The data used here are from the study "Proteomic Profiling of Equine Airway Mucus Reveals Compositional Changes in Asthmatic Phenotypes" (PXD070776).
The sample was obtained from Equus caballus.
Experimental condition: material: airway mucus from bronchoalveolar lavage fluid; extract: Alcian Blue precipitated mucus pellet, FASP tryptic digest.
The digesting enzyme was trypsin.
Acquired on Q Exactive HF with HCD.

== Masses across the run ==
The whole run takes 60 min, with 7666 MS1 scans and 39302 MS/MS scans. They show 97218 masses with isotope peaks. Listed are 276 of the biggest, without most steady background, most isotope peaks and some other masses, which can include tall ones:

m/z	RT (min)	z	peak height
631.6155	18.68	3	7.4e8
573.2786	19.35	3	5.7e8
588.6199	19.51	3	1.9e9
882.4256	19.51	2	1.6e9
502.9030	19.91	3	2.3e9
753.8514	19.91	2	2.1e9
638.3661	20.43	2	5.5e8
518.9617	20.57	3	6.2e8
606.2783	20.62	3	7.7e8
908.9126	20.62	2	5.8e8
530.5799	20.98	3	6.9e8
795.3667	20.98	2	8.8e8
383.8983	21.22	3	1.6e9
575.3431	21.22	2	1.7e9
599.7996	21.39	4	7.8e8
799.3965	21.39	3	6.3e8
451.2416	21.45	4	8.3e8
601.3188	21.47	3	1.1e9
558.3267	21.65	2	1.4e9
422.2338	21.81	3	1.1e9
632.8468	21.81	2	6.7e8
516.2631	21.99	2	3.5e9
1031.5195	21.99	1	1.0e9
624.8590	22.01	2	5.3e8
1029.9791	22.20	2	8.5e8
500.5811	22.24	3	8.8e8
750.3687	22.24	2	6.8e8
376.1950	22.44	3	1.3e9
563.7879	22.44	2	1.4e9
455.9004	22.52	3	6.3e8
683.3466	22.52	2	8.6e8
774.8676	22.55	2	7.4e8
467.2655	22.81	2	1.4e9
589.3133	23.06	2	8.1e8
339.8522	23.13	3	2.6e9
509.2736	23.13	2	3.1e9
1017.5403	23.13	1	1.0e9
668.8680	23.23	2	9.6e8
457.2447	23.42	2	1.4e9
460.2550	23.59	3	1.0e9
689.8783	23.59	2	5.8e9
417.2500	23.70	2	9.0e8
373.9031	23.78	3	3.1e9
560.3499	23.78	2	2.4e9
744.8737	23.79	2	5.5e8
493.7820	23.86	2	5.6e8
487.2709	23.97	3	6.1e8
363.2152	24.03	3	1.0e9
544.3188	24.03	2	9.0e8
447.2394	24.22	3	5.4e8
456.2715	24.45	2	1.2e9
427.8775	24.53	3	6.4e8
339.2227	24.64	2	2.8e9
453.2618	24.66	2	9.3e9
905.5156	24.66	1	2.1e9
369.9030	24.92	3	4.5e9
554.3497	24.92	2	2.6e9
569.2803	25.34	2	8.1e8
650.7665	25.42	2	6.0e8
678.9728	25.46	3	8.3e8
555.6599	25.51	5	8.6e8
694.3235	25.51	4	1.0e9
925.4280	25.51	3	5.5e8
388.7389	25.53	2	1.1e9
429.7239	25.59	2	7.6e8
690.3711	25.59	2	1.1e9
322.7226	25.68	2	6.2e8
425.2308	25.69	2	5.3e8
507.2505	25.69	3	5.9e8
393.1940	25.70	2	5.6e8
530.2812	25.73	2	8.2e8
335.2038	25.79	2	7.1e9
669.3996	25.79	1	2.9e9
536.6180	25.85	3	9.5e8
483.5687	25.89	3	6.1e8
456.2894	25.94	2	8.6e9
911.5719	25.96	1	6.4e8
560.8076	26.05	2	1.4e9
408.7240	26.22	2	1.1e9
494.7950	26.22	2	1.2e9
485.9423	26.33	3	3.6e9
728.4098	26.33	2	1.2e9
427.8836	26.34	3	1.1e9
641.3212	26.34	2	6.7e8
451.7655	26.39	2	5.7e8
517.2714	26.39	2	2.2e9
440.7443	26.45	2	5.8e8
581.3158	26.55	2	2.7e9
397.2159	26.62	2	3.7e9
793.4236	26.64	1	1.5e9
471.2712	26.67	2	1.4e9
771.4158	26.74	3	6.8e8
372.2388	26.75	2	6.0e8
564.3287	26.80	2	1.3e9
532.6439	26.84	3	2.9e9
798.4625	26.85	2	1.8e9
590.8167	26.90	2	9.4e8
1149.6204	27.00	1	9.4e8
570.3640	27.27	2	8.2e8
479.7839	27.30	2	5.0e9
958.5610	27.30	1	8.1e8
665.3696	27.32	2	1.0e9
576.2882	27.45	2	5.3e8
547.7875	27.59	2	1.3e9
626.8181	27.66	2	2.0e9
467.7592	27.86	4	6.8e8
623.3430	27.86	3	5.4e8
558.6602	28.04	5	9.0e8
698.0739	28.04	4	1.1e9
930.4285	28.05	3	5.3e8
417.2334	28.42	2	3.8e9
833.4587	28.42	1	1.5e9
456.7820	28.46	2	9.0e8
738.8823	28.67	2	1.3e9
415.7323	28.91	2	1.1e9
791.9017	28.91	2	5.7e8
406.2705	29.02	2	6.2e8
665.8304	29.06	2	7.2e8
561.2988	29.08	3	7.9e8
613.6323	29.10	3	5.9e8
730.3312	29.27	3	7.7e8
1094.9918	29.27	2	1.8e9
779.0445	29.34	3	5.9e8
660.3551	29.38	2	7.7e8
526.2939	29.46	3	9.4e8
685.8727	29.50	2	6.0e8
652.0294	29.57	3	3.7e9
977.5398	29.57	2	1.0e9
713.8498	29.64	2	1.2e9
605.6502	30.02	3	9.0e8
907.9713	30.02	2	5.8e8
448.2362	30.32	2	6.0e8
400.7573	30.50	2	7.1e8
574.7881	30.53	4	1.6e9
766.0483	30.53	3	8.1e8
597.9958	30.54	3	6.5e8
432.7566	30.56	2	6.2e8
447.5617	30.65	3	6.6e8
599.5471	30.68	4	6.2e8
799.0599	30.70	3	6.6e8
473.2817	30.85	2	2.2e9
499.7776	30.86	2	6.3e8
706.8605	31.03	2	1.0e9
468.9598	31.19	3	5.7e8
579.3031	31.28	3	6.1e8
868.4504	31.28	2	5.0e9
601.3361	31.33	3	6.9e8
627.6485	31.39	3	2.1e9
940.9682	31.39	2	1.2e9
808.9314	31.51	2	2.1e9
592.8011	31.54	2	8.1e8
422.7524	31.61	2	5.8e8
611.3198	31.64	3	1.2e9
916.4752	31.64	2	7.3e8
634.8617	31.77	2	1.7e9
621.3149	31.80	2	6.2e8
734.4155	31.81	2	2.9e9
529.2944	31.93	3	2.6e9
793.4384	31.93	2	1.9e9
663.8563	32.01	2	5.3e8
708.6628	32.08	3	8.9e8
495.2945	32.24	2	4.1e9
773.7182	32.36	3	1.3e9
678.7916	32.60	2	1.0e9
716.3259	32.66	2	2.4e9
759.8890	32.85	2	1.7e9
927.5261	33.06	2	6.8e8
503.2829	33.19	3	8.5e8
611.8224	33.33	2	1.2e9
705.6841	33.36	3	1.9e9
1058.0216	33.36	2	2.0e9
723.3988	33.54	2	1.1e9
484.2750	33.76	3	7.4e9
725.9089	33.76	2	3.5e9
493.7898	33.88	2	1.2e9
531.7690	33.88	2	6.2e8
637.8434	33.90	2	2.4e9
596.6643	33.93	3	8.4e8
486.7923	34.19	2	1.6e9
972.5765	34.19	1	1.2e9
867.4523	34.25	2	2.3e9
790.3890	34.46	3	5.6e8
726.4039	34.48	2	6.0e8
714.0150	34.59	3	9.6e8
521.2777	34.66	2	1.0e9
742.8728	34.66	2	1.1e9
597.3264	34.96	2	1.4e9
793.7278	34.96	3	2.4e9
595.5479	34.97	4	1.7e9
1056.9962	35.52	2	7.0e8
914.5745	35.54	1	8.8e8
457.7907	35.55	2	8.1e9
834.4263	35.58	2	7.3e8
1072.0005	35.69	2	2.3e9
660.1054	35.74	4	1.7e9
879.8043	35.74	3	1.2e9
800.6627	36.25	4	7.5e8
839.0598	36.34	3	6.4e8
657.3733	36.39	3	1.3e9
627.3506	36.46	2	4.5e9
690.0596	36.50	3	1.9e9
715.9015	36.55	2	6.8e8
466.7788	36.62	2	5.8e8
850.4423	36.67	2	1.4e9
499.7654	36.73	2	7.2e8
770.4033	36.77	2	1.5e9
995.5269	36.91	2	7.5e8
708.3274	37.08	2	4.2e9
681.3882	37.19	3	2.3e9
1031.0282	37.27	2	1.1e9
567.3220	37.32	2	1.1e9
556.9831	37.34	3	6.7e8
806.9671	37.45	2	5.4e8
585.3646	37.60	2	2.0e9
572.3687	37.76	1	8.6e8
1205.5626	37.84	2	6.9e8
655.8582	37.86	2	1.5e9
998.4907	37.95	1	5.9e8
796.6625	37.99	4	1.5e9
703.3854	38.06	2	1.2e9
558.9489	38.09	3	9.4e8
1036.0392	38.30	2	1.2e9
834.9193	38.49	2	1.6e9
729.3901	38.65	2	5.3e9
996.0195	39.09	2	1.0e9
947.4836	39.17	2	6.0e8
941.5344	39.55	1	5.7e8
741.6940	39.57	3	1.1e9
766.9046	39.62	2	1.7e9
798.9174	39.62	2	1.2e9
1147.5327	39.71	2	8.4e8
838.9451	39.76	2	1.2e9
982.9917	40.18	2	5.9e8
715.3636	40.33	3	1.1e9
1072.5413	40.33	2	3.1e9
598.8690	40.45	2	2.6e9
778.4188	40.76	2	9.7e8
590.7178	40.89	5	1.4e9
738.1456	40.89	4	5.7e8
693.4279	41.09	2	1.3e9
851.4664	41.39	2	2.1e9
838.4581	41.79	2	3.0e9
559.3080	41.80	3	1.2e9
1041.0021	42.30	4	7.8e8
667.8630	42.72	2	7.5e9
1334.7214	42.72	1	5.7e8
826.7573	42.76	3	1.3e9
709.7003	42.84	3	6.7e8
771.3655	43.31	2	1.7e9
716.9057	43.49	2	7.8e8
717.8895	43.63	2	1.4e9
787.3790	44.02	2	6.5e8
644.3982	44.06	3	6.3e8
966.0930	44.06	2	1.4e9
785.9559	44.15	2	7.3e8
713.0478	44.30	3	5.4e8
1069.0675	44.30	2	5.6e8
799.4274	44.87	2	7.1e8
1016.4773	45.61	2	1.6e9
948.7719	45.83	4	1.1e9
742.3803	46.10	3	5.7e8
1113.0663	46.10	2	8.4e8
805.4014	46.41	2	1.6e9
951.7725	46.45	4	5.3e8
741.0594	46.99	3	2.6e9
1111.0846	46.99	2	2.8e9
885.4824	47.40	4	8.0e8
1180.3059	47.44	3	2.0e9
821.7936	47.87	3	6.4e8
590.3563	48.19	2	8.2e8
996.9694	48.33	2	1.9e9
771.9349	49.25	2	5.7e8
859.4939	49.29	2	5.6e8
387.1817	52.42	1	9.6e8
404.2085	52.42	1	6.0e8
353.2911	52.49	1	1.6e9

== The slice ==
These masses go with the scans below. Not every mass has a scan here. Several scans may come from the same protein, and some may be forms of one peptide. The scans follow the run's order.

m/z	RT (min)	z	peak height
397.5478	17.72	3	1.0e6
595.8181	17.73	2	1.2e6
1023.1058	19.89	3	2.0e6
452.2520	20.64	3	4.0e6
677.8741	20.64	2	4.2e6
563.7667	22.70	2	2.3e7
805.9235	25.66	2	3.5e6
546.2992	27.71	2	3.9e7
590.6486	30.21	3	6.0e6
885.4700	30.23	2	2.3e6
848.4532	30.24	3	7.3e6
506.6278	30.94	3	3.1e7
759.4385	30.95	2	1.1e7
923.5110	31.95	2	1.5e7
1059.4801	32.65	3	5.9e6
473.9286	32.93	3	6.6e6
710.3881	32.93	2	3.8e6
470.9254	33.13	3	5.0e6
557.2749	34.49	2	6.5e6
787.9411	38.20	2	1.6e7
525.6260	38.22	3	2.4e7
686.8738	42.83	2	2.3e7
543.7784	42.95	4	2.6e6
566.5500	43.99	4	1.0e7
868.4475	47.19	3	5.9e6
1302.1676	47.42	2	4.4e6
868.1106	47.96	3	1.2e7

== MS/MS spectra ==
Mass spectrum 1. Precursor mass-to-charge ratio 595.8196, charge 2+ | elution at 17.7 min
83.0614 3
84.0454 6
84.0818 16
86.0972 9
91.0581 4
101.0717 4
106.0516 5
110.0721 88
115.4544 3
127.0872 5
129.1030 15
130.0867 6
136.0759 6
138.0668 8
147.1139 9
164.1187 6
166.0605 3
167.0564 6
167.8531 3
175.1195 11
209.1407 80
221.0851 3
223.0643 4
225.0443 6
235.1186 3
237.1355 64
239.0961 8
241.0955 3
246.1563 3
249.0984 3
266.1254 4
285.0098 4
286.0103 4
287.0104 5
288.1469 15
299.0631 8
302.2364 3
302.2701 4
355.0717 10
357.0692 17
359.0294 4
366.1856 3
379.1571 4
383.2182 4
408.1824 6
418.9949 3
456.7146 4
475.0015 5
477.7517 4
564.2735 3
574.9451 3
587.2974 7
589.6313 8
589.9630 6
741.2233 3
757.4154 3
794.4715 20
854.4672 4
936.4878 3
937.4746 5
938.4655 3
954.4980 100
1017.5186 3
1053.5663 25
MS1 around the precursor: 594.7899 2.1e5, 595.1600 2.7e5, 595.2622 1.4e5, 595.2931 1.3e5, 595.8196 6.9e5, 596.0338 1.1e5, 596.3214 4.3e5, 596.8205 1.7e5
Suggested sequence: HVC[Carbamidomethyl]GGALIHAR
Reliability: firm
Alternative assignments: n/a
Annotated peaks: {"y1": 175.1195, "y2": 246.1563, "y3": 383.2182, "y8": 794.4715, "y9": 954.4980, "y9²⁺": 477.7517, "y10": 1053.5663, "b2": 237.1355, "y3-NH3": 366.1856, "y9-NH3": 937.4746, "b3-H2O": 379.1571, "a2": 209.1407, "precursor-NH3²⁺": 587.2974, "L/I immonium": 86.0972, "H immonium": 110.0721}

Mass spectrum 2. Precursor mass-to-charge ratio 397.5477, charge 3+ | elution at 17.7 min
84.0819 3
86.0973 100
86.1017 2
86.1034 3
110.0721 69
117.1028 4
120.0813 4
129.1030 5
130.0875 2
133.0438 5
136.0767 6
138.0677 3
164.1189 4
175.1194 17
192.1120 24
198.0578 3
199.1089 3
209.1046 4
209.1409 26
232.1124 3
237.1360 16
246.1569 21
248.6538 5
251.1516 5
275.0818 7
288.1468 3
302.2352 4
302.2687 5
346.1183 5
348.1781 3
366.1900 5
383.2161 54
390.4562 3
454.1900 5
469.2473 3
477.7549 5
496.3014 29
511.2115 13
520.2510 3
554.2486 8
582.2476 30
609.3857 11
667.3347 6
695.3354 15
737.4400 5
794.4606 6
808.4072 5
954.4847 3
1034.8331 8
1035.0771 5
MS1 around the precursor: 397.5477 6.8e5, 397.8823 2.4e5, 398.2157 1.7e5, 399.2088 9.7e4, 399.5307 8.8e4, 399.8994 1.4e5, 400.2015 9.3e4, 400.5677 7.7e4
The same neutral mass as scan 1, in a different charge state and at about the same time. The peaks in common include scan 1's b2, y1, y2, y3, y8 and y9²⁺.
Suggested sequence: HVC[Carbamidomethyl]GGALIHAR
Reliability: firm
Alternative assignments: n/a
Annotated peaks: {"y1": 175.1194, "y2": 246.1569, "y3": 383.2161, "y3²⁺": 192.1120, "y4": 496.3014, "y4²⁺": 248.6538, "y5": 609.3857, "y7": 737.4400, "y8": 794.4606, "y9²⁺": 477.7549, "b2": 237.1360, "b4": 454.1900, "b5": 511.2115, "b6": 582.2476, "b7": 695.3354, "b8": 808.4072, "y3-NH3": 366.1900, "a2": 209.1409, "a6": 554.2486, "a7": 667.3347, "int. HA": 209.1046, "int. IH": 251.1516, "int. C[Carbamidomethyl]GG": 275.0818, "int. C[Carbamidomethyl]GGA": 346.1183, "L/I immonium": 86.0973, "H immonium": 110.0721, "C(cam) immonium": 133.0438}

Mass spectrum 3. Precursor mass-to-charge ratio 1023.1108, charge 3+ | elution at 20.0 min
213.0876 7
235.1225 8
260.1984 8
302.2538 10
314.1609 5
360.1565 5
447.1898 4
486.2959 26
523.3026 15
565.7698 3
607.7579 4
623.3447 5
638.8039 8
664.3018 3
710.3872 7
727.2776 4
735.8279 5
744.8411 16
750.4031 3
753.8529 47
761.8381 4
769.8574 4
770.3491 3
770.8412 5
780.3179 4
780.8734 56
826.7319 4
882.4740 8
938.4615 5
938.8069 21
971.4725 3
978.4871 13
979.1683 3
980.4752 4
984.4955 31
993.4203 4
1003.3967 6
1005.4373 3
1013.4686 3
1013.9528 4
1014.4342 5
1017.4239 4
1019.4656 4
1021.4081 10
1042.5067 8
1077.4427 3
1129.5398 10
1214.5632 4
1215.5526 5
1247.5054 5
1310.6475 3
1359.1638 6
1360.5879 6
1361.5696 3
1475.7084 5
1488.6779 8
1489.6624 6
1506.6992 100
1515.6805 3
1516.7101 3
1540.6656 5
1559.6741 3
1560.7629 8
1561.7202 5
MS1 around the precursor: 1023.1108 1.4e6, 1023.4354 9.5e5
Suggested sequence: none found

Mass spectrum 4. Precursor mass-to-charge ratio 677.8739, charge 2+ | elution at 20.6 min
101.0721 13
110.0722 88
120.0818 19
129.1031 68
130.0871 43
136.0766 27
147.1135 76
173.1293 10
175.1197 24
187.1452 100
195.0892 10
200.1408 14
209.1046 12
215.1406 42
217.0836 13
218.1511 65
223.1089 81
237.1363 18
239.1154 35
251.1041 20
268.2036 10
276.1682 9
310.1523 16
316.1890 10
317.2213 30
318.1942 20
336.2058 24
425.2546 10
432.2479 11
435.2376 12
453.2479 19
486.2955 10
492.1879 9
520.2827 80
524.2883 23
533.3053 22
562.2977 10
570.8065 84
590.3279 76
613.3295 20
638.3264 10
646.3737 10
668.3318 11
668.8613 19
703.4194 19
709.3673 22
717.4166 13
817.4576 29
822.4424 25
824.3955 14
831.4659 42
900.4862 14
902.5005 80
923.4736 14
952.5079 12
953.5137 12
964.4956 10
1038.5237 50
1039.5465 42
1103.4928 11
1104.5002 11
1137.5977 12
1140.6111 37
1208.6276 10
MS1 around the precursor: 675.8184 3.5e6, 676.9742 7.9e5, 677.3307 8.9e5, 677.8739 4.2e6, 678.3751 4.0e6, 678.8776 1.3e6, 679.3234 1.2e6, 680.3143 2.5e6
Suggested sequence: TITHANALTDVAK
Reliability: firm
Alternative assignments: n/a
Annotated peaks: {"y1": 147.1135, "y2": 218.1511, "y3": 317.2213, "y4": 432.2479, "y6": 646.3737, "y7": 717.4166, "y8": 831.4659, "y9": 902.5005, "y10": 1039.5465, "y10²⁺": 520.2827, "y11": 1140.6111, "y11²⁺": 570.8065, "b2": 215.1406, "b3": 316.1890, "b4": 453.2479, "b5": 524.2883, "b6": 638.3264, "b7": 709.3673, "b8": 822.4424, "b10": 1038.5237, "b11": 1137.5977, "b12": 1208.6276, "y1-H2O": 129.1031, "y1-NH3": 130.0871, "y2-H2O": 200.1408, "y11-NH3²⁺": 562.2977, "b4-H2O": 435.2376, "a2": 187.1452, "a4": 425.2546, "precursor-H2O²⁺": 668.8613, "int. HA": 209.1046, "int. TD": 217.0836, "int. TH": 239.1154, "int. THA": 310.1523, "H immonium": 110.0722}

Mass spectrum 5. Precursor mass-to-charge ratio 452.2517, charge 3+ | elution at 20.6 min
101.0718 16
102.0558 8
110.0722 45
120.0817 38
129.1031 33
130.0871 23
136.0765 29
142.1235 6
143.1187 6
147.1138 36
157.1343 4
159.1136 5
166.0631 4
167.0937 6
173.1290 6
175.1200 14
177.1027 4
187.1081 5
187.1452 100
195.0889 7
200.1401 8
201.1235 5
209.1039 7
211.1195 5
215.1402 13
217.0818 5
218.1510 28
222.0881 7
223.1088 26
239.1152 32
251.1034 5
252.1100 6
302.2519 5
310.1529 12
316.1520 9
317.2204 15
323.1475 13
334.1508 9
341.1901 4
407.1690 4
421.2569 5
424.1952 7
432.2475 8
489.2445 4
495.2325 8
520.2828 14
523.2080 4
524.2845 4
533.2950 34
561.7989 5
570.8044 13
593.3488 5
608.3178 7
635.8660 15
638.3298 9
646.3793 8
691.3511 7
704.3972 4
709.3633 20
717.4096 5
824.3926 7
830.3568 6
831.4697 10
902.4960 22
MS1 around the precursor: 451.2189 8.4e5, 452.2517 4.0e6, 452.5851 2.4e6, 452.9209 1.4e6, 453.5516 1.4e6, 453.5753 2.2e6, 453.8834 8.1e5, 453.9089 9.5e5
The same neutral mass as scan 4, at another charge and at about the same time. Shared peaks include that scan's y2, y3, y4, y6, y8, y9, y10²⁺ and y11²⁺.
Suggested sequence: TITHANALTDVAK
Reliability: firm
Alternative assignments: n/a
Annotated peaks: {"y1": 147.1138, "y2": 218.1510, "y3": 317.2204, "y3²⁺": 159.1136, "y4": 432.2475, "y5": 533.2950, "y6": 646.3793, "y8": 831.4697, "y9": 902.4960, "y10²⁺": 520.2828, "y11²⁺": 570.8044, "b2": 215.1402, "b5": 524.2845, "b6": 638.3298, "b7": 709.3633, "y1-H2O": 129.1031, "y1-NH3": 130.0871, "y2-H2O": 200.1401, "y2-NH3": 201.1235, "y11-H2O²⁺": 561.7989, "b7-H2O": 691.3511, "a2": 187.1452, "int. HA": 209.1039, "int. TH-CO": 211.1195, "int. TD": 217.0818, "int. TH": 239.1152, "int. THA": 310.1529, "int. TDV": 316.1520, "int. HAN": 323.1475, "int. THAN": 424.1952, "H immonium": 110.0722}

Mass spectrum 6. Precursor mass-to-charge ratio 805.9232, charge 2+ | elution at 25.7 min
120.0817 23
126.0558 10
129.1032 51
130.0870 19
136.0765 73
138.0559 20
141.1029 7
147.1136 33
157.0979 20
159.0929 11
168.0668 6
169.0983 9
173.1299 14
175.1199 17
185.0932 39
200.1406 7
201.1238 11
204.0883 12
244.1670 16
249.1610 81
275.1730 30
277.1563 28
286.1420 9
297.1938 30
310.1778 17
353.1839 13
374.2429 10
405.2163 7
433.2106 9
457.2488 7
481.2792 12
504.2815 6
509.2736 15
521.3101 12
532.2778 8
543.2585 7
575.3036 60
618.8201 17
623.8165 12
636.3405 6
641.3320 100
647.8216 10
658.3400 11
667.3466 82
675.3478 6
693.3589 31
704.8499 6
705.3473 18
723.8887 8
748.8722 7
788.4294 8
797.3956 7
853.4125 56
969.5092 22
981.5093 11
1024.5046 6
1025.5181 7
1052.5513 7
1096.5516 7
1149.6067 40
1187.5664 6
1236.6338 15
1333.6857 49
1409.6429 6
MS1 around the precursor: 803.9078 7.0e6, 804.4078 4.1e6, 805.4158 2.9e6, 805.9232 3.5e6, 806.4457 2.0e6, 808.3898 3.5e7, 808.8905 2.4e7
Suggested sequence: YLPSPAKPDPSFYK at M+1
Reliability: firm
Alternative assignments: n/a
Annotated peaks: {"y1": 147.1136, "y2": 310.1778, "y3": 457.2488, "y5": 641.3320, "y7": 853.4125, "y8": 981.5093, "y9": 1052.5513, "y10": 1149.6067, "y10²⁺": 575.3036, "y11": 1236.6338, "y11²⁺": 618.8201, "y12": 1333.6857, "y12²⁺": 667.3466, "y13²⁺": 723.8887, "b2": 277.1563, "b9": 969.5092, "y1-H2O": 129.1032, "y1-NH3": 130.0870, "y12-H2O²⁺": 658.3400, "a2": 249.1610, "int. PA-CO": 141.1029, "int. PS-CO": 157.0979, "int. PA": 169.0983, "int. PS": 185.0932, "int. AK": 200.1406, "int. PAK": 297.1938, "int. PSPA": 353.1839, "int. PSPAK": 481.2792, "int. PAKPD": 509.2736, "F immonium": 120.0817, "Y immonium": 136.0765}

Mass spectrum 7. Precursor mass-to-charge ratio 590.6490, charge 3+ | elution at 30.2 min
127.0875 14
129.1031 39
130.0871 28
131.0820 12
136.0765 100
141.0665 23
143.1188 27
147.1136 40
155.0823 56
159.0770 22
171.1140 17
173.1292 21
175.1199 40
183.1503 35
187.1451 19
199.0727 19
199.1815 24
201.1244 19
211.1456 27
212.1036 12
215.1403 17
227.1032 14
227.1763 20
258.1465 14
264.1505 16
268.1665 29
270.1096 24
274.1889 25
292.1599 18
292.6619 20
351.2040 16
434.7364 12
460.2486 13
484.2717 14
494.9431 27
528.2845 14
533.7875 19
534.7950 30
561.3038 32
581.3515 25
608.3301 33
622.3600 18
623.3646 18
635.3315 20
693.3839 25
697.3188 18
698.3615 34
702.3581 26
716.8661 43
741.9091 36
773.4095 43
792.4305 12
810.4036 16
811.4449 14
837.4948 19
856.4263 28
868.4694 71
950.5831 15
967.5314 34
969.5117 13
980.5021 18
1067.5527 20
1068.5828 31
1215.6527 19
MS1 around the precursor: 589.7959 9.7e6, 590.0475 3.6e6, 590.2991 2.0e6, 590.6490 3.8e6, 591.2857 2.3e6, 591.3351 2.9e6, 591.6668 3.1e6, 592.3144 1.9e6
Suggested sequence: ASEPGLFTVGLHTGEVR
Reliability: firm
Alternative assignments: n/a
Annotated peaks: {"y1": 175.1199, "y2": 274.1889, "y4": 460.2486, "y5": 561.3038, "y6": 698.3615, "y7": 811.4449, "y8": 868.4694, "y8²⁺": 434.7364, "y9": 967.5314, "y9²⁺": 484.2717, "y10": 1068.5828, "y10²⁺": 534.7950, "y11": 1215.6527, "y11²⁺": 608.3301, "y13²⁺": 693.3839, "y14²⁺": 741.9091, "y14³⁺": 494.9431, "b2": 159.0770, "b2-H2O": 141.0665, "b3-H2O": 270.1096, "a2": 131.0820, "int. TVG": 258.1465, "int. PGL": 268.1665}

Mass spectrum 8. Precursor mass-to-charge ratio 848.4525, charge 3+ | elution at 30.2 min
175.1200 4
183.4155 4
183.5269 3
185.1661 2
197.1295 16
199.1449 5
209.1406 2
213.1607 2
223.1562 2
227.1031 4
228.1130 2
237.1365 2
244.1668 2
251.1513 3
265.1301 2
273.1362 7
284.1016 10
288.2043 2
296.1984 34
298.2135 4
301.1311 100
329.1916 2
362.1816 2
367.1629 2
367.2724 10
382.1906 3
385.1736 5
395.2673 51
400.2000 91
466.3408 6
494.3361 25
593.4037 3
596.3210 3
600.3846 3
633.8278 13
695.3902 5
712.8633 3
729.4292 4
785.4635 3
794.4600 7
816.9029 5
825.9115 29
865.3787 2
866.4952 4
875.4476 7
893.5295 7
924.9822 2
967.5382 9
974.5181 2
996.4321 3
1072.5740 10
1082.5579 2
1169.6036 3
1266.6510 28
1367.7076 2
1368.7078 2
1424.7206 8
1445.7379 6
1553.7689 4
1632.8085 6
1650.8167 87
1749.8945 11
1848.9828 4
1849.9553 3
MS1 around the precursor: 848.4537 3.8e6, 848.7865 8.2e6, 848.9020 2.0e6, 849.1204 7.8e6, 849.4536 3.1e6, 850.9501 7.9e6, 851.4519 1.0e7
Suggested sequence: YHVPVVVVPEGTPSDTHEQAILR
Reliability: firm
Alternative assignments: n/a
Annotated peaks: {"y1": 175.1200, "y2": 288.2043, "y5": 600.3846, "y6": 729.4292, "y7": 866.4952, "y8": 967.5382, "y9": 1082.5579, "y10": 1169.6036, "y11": 1266.6510, "y11²⁺": 633.8278, "y12": 1367.7076, "y13": 1424.7206, "y13²⁺": 712.8633, "y14": 1553.7689, "y15": 1650.8167, "y15²⁺": 825.9115, "y16": 1749.8945, "y16²⁺": 875.4476, "y17²⁺": 924.9822, "y18²⁺": 974.5181, "y20²⁺": 1072.5740, "b2": 301.1311, "b3": 400.2000, "b5": 596.3210, "b6": 695.3902, "b7": 794.4600, "b8": 893.5295, "y15-H2O": 1632.8085, "y15-H2O²⁺": 816.9029, "b3-H2O": 382.1906, "a2": 273.1362, "int. VP": 197.1295, "int. VV": 199.1449, "int. HV-CO": 209.1406, "int. PE": 227.1031, "int. HV": 237.1365, "int. VPV": 296.1984, "int. VVV": 298.2135, "int. PEGT": 385.1736, "int. VPVV": 395.2673, "int. PVVVV": 494.3361, "y12 13C": 1368.7078}

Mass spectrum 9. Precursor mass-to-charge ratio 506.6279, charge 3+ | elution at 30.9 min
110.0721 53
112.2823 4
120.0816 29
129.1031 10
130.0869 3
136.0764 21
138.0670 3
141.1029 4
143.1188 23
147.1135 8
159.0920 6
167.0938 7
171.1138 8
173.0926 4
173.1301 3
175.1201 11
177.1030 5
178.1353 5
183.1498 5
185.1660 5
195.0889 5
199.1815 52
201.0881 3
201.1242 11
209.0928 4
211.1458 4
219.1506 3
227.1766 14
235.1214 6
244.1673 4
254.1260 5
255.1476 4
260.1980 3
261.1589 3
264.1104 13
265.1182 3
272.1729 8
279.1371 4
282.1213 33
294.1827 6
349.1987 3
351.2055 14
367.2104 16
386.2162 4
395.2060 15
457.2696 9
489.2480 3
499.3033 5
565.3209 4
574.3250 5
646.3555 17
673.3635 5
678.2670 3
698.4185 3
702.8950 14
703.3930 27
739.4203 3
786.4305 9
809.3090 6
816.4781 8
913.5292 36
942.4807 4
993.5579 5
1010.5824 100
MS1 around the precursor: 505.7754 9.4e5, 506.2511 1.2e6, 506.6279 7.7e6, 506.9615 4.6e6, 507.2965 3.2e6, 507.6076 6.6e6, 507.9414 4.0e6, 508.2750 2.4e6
Suggested sequence: ILSGHPPLGFLNPR
Reliability: firm
Alternative assignments: n/a
Annotated peaks: {"y1": 175.1201, "y2": 272.1729, "y3": 386.2162, "y4": 499.3033, "y6": 703.3930, "y7": 816.4781, "y8": 913.5292, "y8²⁺": 457.2696, "y9": 1010.5824, "y10²⁺": 574.3250, "y12²⁺": 646.3555, "y13²⁺": 702.8950, "b2": 227.1766, "y2-NH3": 255.1476, "y9-NH3": 993.5579, "a2": 199.1815, "int. LG-CO": 143.1188, "int. GH-CO": 167.0938, "int. LG": 171.1138, "int. LS-CO": 173.1301, "int. PL-CO": 183.1498, "int. GH": 195.0889, "int. LS": 201.1242, "int. PL": 211.1458, "int. HP": 235.1214, "int. FL": 261.1589, "int. SGH-H2O": 264.1104, "int. SGH": 282.1213, "int. LSGH": 395.2060, "H immonium": 110.0721, "F immonium": 120.0816}

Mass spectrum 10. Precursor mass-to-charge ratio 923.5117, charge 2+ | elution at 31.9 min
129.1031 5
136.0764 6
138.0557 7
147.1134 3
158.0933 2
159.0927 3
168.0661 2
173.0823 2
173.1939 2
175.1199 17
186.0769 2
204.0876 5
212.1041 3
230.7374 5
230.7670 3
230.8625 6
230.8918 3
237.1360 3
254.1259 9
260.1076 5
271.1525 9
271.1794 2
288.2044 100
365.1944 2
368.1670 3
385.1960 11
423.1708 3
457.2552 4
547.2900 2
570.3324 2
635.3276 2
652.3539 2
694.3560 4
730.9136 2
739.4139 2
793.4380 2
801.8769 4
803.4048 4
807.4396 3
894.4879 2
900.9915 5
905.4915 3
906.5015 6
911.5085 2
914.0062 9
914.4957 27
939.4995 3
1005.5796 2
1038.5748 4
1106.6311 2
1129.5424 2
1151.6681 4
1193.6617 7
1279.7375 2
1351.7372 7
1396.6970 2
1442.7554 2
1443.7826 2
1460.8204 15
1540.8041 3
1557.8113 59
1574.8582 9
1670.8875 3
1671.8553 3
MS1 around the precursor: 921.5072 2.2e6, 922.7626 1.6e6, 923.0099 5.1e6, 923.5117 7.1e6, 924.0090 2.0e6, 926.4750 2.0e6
Suggested sequence: NRNPGISTVVLGAYDLR at M+1
Reliability: firm
Alternative assignments: n/a
Annotated peaks: {"y1": 175.1199, "y2": 288.2044, "y6": 694.3560, "y7": 807.4396, "y8": 906.5015, "y9": 1005.5796, "y10": 1106.6311, "y11": 1193.6617, "y14": 1460.8204, "y14²⁺": 730.9136, "y15": 1574.8582, "b2": 271.1525, "b3": 385.1960, "b6": 652.3539, "b9": 939.4995, "b10": 1038.5748, "b11": 1151.6681, "b15": 1557.8113, "b16": 1670.8875, "y1-NH3": 158.0933, "y2-NH3": 271.1794, "y14-NH3": 1443.7826, "b2-NH3": 254.1259, "b3-NH3": 368.1670, "b6-NH3": 635.3276, "a9": 911.5085, "precursor-H2O²⁺": 914.0062, "precursor-NH3²⁺": 914.4957, "int. NP": 212.1041, "Y immonium": 136.0764}

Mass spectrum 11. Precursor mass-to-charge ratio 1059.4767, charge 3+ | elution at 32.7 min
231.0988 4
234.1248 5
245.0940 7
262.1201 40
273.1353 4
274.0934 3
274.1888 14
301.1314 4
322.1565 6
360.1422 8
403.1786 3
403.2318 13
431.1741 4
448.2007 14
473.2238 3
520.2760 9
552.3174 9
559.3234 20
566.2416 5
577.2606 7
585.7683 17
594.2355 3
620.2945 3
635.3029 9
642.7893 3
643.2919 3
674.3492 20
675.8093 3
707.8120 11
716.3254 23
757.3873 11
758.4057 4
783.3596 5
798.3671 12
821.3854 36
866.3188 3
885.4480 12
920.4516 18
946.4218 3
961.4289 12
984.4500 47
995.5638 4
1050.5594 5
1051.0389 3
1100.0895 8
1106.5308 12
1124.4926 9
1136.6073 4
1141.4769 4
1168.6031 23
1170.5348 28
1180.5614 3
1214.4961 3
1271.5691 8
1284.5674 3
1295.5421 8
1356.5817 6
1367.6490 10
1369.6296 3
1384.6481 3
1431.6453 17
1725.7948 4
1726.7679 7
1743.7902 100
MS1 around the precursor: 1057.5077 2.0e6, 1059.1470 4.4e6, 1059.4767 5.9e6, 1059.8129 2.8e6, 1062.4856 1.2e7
Suggested sequence: not identified

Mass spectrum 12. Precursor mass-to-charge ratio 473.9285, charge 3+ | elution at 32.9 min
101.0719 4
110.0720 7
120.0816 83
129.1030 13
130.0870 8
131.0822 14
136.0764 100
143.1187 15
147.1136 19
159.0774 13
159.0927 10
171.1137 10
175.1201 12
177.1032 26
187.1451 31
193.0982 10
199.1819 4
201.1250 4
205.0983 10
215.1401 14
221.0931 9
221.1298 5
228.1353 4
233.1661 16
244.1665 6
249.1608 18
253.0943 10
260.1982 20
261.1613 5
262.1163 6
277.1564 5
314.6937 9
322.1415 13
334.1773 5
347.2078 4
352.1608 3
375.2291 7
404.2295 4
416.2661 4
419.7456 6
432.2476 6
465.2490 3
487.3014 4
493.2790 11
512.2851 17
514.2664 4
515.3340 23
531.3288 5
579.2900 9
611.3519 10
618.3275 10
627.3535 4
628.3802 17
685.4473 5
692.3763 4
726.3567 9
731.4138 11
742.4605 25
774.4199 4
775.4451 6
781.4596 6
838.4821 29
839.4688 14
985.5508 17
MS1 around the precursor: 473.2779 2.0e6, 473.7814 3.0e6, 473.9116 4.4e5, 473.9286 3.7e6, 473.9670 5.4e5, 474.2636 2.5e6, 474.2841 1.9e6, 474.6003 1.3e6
Suggested sequence: TGYLFGGLVHDIK
Reliability: firm
Alternative assignments: n/a
Annotated peaks: {"y1": 147.1136, "y2": 260.1982, "y3": 375.2291, "y4": 512.2851, "y5": 611.3519, "y7": 781.4596, "y8": 838.4821, "y8²⁺": 419.7456, "y9": 985.5508, "y9²⁺": 493.2790, "b2": 159.0774, "b3": 322.1415, "y1-H2O": 129.1030, "y1-NH3": 130.0870, "a2": 131.0822, "int. GL-CO": 143.1187, "int. GL": 171.1137, "int. FG-CO": 177.1032, "int. GY-CO": 193.0982, "int. FG": 205.0983, "int. GY": 221.0931, "int. GGL": 228.1353, "int. LF-CO": 233.1661, "int. YL-CO": 249.1608, "int. HD": 253.0943, "int. LF": 261.1613, "int. YL": 277.1564, "int. GYL": 334.1773, "int. VHD": 352.1608, "int. LVHD": 465.2490, "H immonium": 110.0720, "F immonium": 120.0816, "Y immonium": 136.0764}

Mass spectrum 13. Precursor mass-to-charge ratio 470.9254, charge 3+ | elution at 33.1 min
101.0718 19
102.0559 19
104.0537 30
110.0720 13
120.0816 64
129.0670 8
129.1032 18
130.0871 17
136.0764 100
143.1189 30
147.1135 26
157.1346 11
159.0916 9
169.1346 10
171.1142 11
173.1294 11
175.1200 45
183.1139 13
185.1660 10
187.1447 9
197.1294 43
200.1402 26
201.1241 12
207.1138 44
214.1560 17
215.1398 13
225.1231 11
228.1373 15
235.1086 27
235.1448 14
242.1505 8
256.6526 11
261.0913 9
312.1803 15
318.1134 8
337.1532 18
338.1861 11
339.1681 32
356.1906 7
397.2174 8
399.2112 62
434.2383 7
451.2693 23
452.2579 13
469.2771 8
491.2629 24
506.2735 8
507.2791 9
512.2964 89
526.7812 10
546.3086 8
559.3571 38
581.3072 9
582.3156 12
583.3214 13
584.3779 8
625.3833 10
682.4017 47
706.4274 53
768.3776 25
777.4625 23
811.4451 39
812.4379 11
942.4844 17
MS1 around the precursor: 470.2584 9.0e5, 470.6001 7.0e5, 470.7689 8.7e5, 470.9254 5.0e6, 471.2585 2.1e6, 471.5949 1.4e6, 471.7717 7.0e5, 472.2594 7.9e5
Suggested sequence: QLNLMEGILSHR
Reliability: firm
Alternative assignments: n/a
Annotated peaks: {"y1": 175.1200, "y2": 312.1803, "y3": 399.2112, "y4": 512.2964, "y4²⁺": 256.6526, "y5": 625.3833, "y6": 682.4017, "y7": 811.4451, "y8": 942.4844, "b2": 242.1505, "b3": 356.1906, "b4": 469.2771, "y7-H2O²⁺": 397.2174, "b2-NH3": 225.1231, "b3-H2O": 338.1861, "b3-NH3": 339.1681, "b4-H2O": 451.2693, "b4-NH3": 452.2579, "b5-H2O": 582.3156, "b7-H2O": 768.3776, "a1": 101.0718, "a2": 214.1560, "int. GI-CO": 143.1189, "int. GI": 171.1142, "int. LS-CO": 173.1294, "int. LS-H2O": 183.1139, "int. LN-CO": 200.1402, "int. LS": 201.1241, "int. LN": 228.1373, "int. ME": 261.0913, "int. MEG": 318.1134, "E immonium": 102.0559, "M immonium": 104.0537, "H immonium": 110.0720}

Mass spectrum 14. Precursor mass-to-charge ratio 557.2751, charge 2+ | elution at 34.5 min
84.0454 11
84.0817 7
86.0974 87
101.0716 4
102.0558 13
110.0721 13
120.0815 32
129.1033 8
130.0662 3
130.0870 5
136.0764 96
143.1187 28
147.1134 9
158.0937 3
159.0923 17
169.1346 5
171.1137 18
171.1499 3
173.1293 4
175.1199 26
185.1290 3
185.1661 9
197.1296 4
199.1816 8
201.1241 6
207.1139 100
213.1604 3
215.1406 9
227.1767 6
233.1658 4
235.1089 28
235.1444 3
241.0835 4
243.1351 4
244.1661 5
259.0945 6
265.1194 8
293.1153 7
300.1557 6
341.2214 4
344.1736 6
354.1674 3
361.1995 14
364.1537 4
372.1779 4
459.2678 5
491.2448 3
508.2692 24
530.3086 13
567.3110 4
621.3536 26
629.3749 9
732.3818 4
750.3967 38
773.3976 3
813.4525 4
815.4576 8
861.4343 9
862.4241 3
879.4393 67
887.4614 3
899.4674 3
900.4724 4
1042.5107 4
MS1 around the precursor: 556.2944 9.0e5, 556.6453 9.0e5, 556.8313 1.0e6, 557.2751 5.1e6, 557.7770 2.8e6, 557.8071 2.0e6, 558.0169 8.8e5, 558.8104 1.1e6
Suggested sequence: AYEELFWR
Reliability: firm
Alternative assignments: n/a
Annotated peaks: {"y1": 175.1199, "y2": 361.1995, "y3": 508.2692, "y4": 621.3536, "y5": 750.3967, "y6": 879.4393, "y7": 1042.5107, "b2": 235.1089, "b3": 364.1537, "y1-NH3": 158.0937, "y2-NH3": 344.1736, "y3-NH3": 491.2448, "y5-H2O": 732.3818, "y6-H2O": 861.4343, "a2": 207.1139, "int. EL-CO": 215.1406, "int. EE-H2O": 241.0835, "int. EL": 243.1351, "int. EE": 259.0945, "int. YE-CO": 265.1194, "int. YE": 293.1153, "int. EEL-H2O": 354.1674, "int. EEL": 372.1779, "E-H2O immonium": 84.0454, "L/I immonium": 86.0974, "E immonium": 102.0558, "F immonium": 120.0815, "Y immonium": 136.0764, "W immonium": 159.0923}

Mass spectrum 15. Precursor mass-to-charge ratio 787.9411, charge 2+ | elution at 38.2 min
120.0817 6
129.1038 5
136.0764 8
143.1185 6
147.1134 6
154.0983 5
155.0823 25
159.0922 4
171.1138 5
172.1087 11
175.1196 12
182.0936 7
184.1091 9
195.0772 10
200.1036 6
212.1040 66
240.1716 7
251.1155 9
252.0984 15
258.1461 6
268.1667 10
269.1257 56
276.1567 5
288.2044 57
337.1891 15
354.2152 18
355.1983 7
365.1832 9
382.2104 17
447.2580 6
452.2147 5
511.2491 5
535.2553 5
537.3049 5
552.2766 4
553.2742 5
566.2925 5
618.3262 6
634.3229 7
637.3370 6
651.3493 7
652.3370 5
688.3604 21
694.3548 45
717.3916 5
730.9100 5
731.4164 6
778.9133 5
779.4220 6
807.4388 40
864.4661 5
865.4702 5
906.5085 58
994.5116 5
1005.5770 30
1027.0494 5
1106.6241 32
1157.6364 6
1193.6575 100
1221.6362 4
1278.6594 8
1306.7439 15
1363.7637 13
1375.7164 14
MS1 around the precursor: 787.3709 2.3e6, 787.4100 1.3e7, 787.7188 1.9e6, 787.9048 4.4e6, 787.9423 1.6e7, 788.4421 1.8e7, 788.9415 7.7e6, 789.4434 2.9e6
Suggested sequence: NPGISTVVLGAYDLR
Reliability: good
Alternative assignments: n/a
Annotated peaks: {"y1": 175.1196, "y2": 288.2044, "y4": 566.2925, "y5": 637.3370, "y6": 694.3548, "y7": 807.4388, "y8": 906.5085, "y9": 1005.5770, "y10": 1106.6241, "y11": 1193.6575, "y12": 1306.7439, "y13": 1363.7637, "y14²⁺": 730.9100, "b2": 212.1040, "b3": 269.1257, "b4": 382.2104, "b2-NH3": 195.0772, "b3-H2O": 251.1155, "b3-NH3": 252.0984, "b4-NH3": 365.1832, "b5-NH3": 452.2147, "b6-H2O": 552.2766, "b7-H2O": 651.3493, "b7-NH3": 652.3370, "a2": 184.1091, "a4": 354.2152, "precursor-NH3²⁺": 779.4220, "int. GI-CO": 143.1185, "int. PG": 155.0823, "int. GI": 171.1138, "int. GIS": 258.1461, "int. PGI": 268.1667, "int. PGIS": 355.1983, "Y immonium": 136.0764, "y14²⁺ 13C": 731.4164}

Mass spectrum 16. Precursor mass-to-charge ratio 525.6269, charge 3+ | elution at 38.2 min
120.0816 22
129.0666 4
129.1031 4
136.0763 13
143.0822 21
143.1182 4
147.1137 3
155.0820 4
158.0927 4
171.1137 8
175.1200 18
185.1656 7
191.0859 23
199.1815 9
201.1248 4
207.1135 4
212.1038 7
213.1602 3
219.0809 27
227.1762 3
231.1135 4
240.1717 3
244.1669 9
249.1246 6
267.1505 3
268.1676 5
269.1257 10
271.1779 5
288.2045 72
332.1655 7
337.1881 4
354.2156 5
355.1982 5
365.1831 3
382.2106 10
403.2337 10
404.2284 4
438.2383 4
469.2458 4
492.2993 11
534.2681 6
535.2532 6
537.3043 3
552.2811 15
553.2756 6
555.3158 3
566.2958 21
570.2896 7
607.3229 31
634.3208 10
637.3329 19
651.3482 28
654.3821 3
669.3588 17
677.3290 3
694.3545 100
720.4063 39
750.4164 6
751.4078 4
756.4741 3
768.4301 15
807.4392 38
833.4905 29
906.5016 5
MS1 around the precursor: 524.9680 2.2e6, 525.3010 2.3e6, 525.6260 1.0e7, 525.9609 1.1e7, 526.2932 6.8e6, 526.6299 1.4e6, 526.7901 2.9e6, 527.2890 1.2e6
Same neutral mass as scan 15, at another charge and at about the same time. The peaks in common include scan 15's b4, y1, y2, y4, y5, y6, y7 and y8.
Suggested sequence: NPGISTVVLGAYDLR
Reliability: firm
Alternative assignments: n/a
Annotated peaks: {"y1": 175.1200, "y2": 288.2045, "y3": 403.2337, "y4": 566.2958, "y5": 637.3329, "y6": 694.3545, "y7": 807.4392, "y8": 906.5016, "b2": 212.1038, "b3": 269.1257, "b4": 382.2106, "b5": 469.2458, "b6": 570.2896, "b7": 669.3588, "b8": 768.4301, "y1-NH3": 158.0927, "y2-NH3": 271.1779, "y6-NH3": 677.3290, "b4-NH3": 365.1831, "b6-H2O": 552.2811, "b7-H2O": 651.3482, "b8-H2O": 750.4164, "b8-NH3": 751.4078, "a4": 354.2156, "int. GA": 129.0666, "int. GI-CO": 143.1182, "int. PG": 155.0820, "int. GI": 171.1137, "int. VL-CO": 185.1656, "int. IS": 201.1248, "int. VL": 213.1602, "int. PGI": 268.1676, "int. PGIS": 355.1982, "int. PGISTV": 555.3158, "Y immonium": 136.0763}

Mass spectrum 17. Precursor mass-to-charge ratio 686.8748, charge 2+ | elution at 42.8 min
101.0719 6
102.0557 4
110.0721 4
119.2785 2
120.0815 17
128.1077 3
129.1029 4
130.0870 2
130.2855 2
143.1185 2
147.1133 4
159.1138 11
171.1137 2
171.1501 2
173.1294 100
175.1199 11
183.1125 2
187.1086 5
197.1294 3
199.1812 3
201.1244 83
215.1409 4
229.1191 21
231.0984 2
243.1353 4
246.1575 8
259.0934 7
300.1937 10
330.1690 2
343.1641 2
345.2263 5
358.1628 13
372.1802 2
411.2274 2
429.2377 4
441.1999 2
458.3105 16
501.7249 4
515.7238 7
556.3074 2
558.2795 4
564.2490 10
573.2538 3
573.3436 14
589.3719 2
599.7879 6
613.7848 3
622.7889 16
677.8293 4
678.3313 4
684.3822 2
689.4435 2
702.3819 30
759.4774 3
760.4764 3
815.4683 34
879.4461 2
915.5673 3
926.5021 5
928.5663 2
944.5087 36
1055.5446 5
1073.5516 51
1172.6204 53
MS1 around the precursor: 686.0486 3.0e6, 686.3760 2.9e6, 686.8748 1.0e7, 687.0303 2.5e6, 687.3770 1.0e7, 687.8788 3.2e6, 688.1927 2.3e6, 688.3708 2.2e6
Suggested sequence: TVVEEIEDLVAR
Reliability: firm
Alternative assignments: n/a
Annotated peaks: {"y1": 175.1199, "y2": 246.1575, "y3": 345.2263, "y4": 458.3105, "y5": 573.3436, "y6": 702.3819, "y7": 815.4683, "y8": 944.5087, "y9": 1073.5516, "y10": 1172.6204, "b2": 201.1244, "b3": 300.1937, "b4": 429.2377, "b5": 558.2795, "y5-NH3": 556.3074, "y8-H2O": 926.5021, "y9-H2O": 1055.5446, "b2-H2O": 183.1125, "b4-H2O": 411.2274, "a2": 173.1294, "int. VA-CO": 143.1185, "int. VA": 171.1137, "int. EI-CO": 215.1409, "int. VE": 229.1191, "int. EE-CO": 231.0984, "int. EI": 243.1353, "int. EE": 259.0934, "int. VEE": 358.1628, "int. EEI": 372.1802, "E immonium": 102.0557}

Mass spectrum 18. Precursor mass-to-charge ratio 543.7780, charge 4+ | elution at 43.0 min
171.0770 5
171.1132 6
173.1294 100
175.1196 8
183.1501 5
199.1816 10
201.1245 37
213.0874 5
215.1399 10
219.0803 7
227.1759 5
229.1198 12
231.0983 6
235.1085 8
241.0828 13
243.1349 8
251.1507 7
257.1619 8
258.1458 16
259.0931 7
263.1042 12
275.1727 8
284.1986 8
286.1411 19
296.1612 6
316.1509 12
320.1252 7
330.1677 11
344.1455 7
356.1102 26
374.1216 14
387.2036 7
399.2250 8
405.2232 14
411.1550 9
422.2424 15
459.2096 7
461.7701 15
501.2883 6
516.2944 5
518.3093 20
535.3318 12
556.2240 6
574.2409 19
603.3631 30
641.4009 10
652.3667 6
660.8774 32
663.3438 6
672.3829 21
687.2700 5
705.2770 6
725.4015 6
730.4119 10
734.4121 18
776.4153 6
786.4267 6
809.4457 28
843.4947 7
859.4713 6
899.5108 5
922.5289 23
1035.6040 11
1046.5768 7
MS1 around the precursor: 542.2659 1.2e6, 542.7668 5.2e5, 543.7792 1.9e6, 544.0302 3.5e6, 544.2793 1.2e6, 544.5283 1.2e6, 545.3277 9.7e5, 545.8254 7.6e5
Suggested sequence: SLEEDMFDGLILHHLFQK
Reliability: firm
Alternative assignments: n/a
Annotated peaks: {"y2": 275.1727, "y3": 422.2424, "y4": 535.3318, "y5": 672.3829, "y6": 809.4457, "y6²⁺": 405.2232, "y7": 922.5289, "y7²⁺": 461.7701, "y8": 1035.6040, "y8²⁺": 518.3093, "y10²⁺": 603.3631, "y11²⁺": 660.8774, "y12²⁺": 734.4121, "b2": 201.1245, "b3": 330.1677, "b4": 459.2096, "b5": 574.2409, "b6": 705.2770, "y2-H2O": 257.1619, "y2-NH3": 258.1458, "y11-NH3²⁺": 652.3667, "y12-H2O²⁺": 725.4015, "b5-H2O": 556.2240, "b6-H2O": 687.2700, "a2": 173.1294, "int. GL": 171.1132, "int. LI-CO": 199.1816, "int. LE-CO": 215.1399, "int. LI": 227.1759, "int. EE-CO": 231.0983, "int. FD-CO": 235.1085, "int. EE-H2O": 241.0828, "int. LE": 243.1349, "int. LH": 251.1507, "int. EE": 259.0931, "int. FD": 263.1042, "int. GLI": 284.1986, "int. DGL": 286.1411, "int. FDG": 320.1252, "int. EED-H2O": 356.1102, "int. EED": 374.1216, "int. DGLI": 399.2250}

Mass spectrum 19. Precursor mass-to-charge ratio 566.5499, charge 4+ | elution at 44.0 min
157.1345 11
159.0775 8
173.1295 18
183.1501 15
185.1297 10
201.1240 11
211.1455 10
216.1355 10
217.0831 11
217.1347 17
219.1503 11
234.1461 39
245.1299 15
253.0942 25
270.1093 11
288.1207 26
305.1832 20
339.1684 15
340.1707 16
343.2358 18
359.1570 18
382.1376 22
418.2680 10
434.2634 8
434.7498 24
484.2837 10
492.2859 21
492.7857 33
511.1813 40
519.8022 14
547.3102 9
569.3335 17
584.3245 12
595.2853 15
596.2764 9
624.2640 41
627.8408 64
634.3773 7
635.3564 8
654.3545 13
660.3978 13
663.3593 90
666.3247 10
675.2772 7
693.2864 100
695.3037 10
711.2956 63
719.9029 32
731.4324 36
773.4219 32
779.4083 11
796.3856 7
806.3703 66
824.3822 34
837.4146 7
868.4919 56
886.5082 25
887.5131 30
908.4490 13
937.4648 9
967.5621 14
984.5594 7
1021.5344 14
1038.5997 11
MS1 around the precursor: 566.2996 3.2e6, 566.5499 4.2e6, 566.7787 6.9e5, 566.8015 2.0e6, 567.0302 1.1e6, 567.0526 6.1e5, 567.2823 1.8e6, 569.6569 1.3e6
Suggested sequence: DHEELSLLASEAVHAIEIASK at M+1
Reliability: firm
Alternative assignments: n/a
Annotated peaks: {"y2": 234.1461, "y3": 305.1832, "y4": 418.2680, "y5": 547.3102, "y6": 660.3978, "y7": 731.4324, "y8": 868.4919, "y8²⁺": 434.7498, "y9": 967.5621, "y9²⁺": 484.2837, "y10": 1038.5997, "y10²⁺": 519.8022, "y11²⁺": 584.3245, "y12²⁺": 627.8408, "y13²⁺": 663.3593, "y14²⁺": 719.9029, "b2": 253.0942, "b3": 382.1376, "b4": 511.1813, "b5": 624.2640, "b6": 711.2956, "b7": 824.3822, "b8": 937.4648, "y2-H2O": 216.1355, "y4-NH3²⁺": 201.1240, "y13-H2O²⁺": 654.3545, "b6-H2O": 693.2864, "b7-H2O": 806.3703, "a7": 796.3856, "int. LA-CO": 157.1345, "int. AS": 159.0775, "int. LA": 185.1297, "int. SE": 217.0831, "int. ASE-H2O": 270.1093, "int. ASE": 288.1207, "int. ASEA": 359.1570}

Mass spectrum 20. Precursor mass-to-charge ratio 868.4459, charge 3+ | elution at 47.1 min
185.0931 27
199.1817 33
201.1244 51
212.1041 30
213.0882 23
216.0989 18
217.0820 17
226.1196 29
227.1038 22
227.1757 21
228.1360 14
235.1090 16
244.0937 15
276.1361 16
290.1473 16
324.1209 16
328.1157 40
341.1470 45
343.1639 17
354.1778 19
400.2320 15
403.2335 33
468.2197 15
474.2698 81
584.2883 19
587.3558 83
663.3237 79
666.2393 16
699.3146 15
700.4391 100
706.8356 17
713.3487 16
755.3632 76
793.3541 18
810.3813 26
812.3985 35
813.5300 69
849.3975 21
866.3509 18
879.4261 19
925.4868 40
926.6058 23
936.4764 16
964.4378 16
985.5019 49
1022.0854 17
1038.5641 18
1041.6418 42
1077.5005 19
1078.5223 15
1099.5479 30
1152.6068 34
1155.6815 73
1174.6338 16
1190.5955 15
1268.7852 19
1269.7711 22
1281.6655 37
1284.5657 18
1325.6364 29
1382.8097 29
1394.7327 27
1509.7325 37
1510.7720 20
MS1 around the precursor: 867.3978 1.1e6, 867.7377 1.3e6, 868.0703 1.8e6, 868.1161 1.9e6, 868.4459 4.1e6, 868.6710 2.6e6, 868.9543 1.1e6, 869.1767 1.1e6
Suggested sequence: SISENGYDPQQNLNDLLLLALDR at M+2
Reliability: speculative
Alternative assignments: SISEN[Deamidated]GYDPQQNLNDLLLLALDR at M+1 (speculative); SISENGYDPQ[Deamidated]QNLNDLLLLALDR at M+1 (speculative); SISENGYDPQQ[Deamidated]NLNDLLLLALDR at M+1 (speculative)
Deamidation and a 13C precursor both add about 1 Da.
Annotated peaks for the first candidate: {"y2": 290.1473, "y3": 403.2335, "y4": 474.2698, "y5": 587.3558, "y6": 700.4391, "y7": 813.5300, "y8": 926.6058, "y9": 1041.6418, "y10": 1155.6815, "y12": 1382.8097, "b2": 201.1244, "b8": 866.3509, "int. DPQ": 341.1470, "int. LND": 343.1639, "int. PQQ": 354.1778, "int. PQQN": 468.2197}

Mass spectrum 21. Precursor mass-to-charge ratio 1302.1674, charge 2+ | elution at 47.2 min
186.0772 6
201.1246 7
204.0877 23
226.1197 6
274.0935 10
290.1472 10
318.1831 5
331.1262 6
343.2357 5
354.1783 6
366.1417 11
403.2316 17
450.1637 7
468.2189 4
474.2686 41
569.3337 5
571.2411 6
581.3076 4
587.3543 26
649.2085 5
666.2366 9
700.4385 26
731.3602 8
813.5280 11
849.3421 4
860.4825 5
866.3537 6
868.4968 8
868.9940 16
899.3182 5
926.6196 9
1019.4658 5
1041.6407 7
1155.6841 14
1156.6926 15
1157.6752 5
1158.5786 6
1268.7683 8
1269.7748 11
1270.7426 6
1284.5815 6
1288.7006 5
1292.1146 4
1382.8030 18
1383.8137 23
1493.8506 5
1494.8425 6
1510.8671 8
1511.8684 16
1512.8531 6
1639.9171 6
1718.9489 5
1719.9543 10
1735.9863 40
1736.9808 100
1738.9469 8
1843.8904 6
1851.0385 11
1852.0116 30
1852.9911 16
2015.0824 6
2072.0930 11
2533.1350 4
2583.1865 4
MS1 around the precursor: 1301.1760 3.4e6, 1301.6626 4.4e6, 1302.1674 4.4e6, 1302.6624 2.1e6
Suggested sequence: SISENGYDPQ[Deamidated]QNLNDLLLLALDR at M+1
Reliability: tentative
Alternative assignments: SISENGYDPQQN[Deamidated]LNDLLLLALDR at M+1 (speculative); SISENGYDPQQ[Deamidated]NLNDLLLLALDR at M+1 (speculative)
Annotated peaks for the first candidate: {"y2": 290.1472, "y3": 403.2316, "y4": 474.2686, "y5": 587.3543, "y6": 700.4385, "y7": 813.5280, "y8": 926.6196, "y9": 1041.6407, "y10": 1155.6841, "y11": 1268.7683, "y12": 1382.8030, "y13": 1510.8671, "y14": 1639.9171, "y15": 1736.9808, "y15²⁺": 868.9940, "y16": 1852.0116, "y17": 2015.0824, "y18": 2072.0930, "b2": 201.1246, "b8": 866.3537, "y5-H2O": 569.3337, "y13-NH3": 1493.8506, "y15-H2O": 1718.9489, "y15-NH3": 1719.9543, "y15-NH3²⁺": 860.4825, "b6-NH3": 571.2411, "b8-NH3": 849.3421, "int. SEN": 331.1262, "int. NGYD": 450.1637, "y10 13C": 1156.6926, "y11 13C": 1269.7748, "y12 13C": 1383.8137, "y13-NH3 13C": 1494.8425, "y13 13C": 1511.8684}

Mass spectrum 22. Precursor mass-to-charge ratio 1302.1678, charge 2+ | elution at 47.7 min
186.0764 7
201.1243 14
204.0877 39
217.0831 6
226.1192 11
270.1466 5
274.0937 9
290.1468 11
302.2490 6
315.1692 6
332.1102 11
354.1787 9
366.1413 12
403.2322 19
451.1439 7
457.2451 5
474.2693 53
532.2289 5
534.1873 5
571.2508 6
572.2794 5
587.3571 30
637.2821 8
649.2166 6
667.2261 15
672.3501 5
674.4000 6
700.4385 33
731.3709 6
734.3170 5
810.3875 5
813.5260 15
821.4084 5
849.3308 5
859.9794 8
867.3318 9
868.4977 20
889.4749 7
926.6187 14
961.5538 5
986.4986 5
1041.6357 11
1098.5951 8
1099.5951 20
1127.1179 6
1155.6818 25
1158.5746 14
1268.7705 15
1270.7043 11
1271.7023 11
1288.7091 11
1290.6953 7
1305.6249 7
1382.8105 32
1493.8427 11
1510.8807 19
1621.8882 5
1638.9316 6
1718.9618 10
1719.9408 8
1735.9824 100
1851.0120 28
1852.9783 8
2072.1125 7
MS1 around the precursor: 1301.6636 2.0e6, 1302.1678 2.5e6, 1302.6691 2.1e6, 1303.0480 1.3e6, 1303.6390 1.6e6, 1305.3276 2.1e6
Suggested sequence: SISEN[Deamidated]GYDPQQNLNDLLLLALDR at M+1
Reliability: good
Alternative assignments: n/a
Annotated peaks: {"y2": 290.1468, "y3": 403.2322, "y4": 474.2693, "y5": 587.3571, "y6": 700.4385, "y7": 813.5260, "y8": 926.6187, "y9": 1041.6357, "y10": 1155.6818, "y11": 1268.7705, "y12": 1382.8105, "y13": 1510.8807, "y14": 1638.9316, "y15": 1735.9824, "y15²⁺": 868.4977, "y16": 1851.0120, "b2": 201.1243, "b5": 532.2289, "b8": 867.3318, "y4-NH3": 457.2451, "y13-NH3": 1493.8427, "y14-NH3": 1621.8882, "y15-NH3": 1718.9618, "y15-NH3²⁺": 859.9794, "b3-H2O": 270.1466, "b7-H2O": 734.3170, "b8-H2O": 849.3308, "int. SE": 217.0831, "int. PQ": 226.1192, "int. SEN[Deamidated]": 332.1102, "int. PQQ": 354.1787}

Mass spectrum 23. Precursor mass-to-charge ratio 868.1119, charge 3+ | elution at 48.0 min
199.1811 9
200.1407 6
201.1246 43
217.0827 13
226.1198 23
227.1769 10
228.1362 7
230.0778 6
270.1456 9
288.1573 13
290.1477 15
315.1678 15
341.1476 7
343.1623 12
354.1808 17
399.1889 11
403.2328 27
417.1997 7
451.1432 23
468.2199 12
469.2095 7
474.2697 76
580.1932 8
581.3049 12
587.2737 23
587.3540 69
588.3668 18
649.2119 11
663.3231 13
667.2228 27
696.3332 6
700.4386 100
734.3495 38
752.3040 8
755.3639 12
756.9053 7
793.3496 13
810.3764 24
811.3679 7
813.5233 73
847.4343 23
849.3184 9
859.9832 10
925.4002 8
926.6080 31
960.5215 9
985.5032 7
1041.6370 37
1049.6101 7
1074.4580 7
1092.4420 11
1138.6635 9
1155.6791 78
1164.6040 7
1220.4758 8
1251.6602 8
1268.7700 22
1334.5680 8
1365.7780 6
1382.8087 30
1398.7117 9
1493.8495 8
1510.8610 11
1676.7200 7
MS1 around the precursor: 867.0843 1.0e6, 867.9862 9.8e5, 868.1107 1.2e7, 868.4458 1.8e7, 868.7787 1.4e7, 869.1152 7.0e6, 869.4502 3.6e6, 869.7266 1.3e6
Suggested sequence: SISEN[Deamidated]GYDPQQNLNDLLLLALDR
Reliability: good
Alternative assignments: n/a
Annotated peaks: {"y2": 290.1477, "y3": 403.2328, "y4": 474.2697, "y5": 587.3540, "y6": 700.4386, "y7": 813.5233, "y8": 926.6080, "y9": 1041.6370, "y10": 1155.6791, "y11": 1268.7700, "y12": 1382.8087, "y13": 1510.8610, "b2": 201.1246, "b3": 288.1573, "b4": 417.1997, "b12": 1334.5680, "b15": 1676.7200, "y10-NH3": 1138.6635, "y12-NH3": 1365.7780, "y13-NH3": 1493.8495, "y15-NH3²⁺": 859.9832, "b3-H2O": 270.1456, "b4-H2O": 399.1889, "int. LL-CO": 199.1811, "int. NL-CO": 200.1407, "int. SE": 217.0827, "int. PQ": 226.1198, "int. LL": 227.1769, "int. NL": 228.1362, "int. ND": 230.0778, "int. DPQ": 341.1476, "int. LND": 343.1623, "int. PQQ": 354.1808, "int. PQQN": 468.2199, "int. DPQQ": 469.2095, "int. PQQNL": 581.3049}

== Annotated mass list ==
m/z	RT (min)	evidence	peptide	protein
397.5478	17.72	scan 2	HVC[Carbamidomethyl]GGALIHAR	AZU1
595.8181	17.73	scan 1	HVC[Carbamidomethyl]GGALIHAR	AZU1
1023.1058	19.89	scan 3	unlabelled	-
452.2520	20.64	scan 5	TITHANALTDVAK	SLC4A1
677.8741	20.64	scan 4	TITHANALTDVAK	SLC4A1
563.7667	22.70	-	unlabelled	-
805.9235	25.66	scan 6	YLPSPAKPDPSFYK at M+1	SLC4A1
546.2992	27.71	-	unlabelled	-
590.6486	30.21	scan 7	ASEPGLFTVGLHTGEVR	PCDHGA7
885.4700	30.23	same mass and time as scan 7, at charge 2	ASEPGLFTVGLHTGEVR	PCDHGA7
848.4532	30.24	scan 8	YHVPVVVVPEGTPSDTHEQAILR	RPN2
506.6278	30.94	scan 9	ILSGHPPLGFLNPR	TPP1
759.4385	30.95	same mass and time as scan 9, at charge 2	ILSGHPPLGFLNPR	TPP1
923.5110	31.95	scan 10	NRNPGISTVVLGAYDLR at M+1	AZU1
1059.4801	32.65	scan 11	unlabelled	-
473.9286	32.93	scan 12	TGYLFGGLVHDIK	SLC4A1
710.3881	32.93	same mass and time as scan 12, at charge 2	TGYLFGGLVHDIK	SLC4A1
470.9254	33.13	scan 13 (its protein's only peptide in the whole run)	QLNLMEGILSHR	Uncharacterized protein (A0A3Q2GVX6) (rests on one peptide)
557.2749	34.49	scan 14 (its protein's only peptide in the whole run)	AYEELFWR	OTULINL (rests on one peptide)
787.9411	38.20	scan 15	NPGISTVVLGAYDLR	AZU1
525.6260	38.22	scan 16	NPGISTVVLGAYDLR	AZU1
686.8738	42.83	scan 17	TVVEEIEDLVAR	RPN2
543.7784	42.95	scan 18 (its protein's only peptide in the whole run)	SLEEDMFDGLILHHLFQK	PARVG (rests on one peptide)
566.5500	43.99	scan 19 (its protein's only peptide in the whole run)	DHEELSLLASEAVHAIEIASK at M+1	CPB2 (rests on one peptide)
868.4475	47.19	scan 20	SISENGYDPQQNLNDLLLLALDR at M+2 (uncertain)	AZU1
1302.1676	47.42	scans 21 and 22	SISEN[Deamidated]GYDPQQNLNDLLLLALDR at M+1	AZU1
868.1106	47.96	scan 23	SISEN[Deamidated]GYDPQQNLNDLLLLALDR	AZU1

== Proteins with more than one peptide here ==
- Scans 1, 2, 10, 15, 16, 20, 21, 22 and 23: 4 peptides of Azurocidin (AZU1, A0A3Q2HZX9). These scans cover residues 50-60, 71-87 and 100-122 of its 262 residues.
- Scans 4, 5, 6 and 12: 3 peptides of Anion exchange protein (SLC4A1, Q2Z1P9). These scans cover residues 364-377, 398-410 and 754-766 of its 934 residues.
- Scans 8 and 17: 2 peptides of Dolichyl-diphosphooligosaccharide--protein glycosyltransferase subunit 2 (RPN2, A0A3Q2HJG0). These scans cover residues 179-190 and 267-289 of its 647 residues.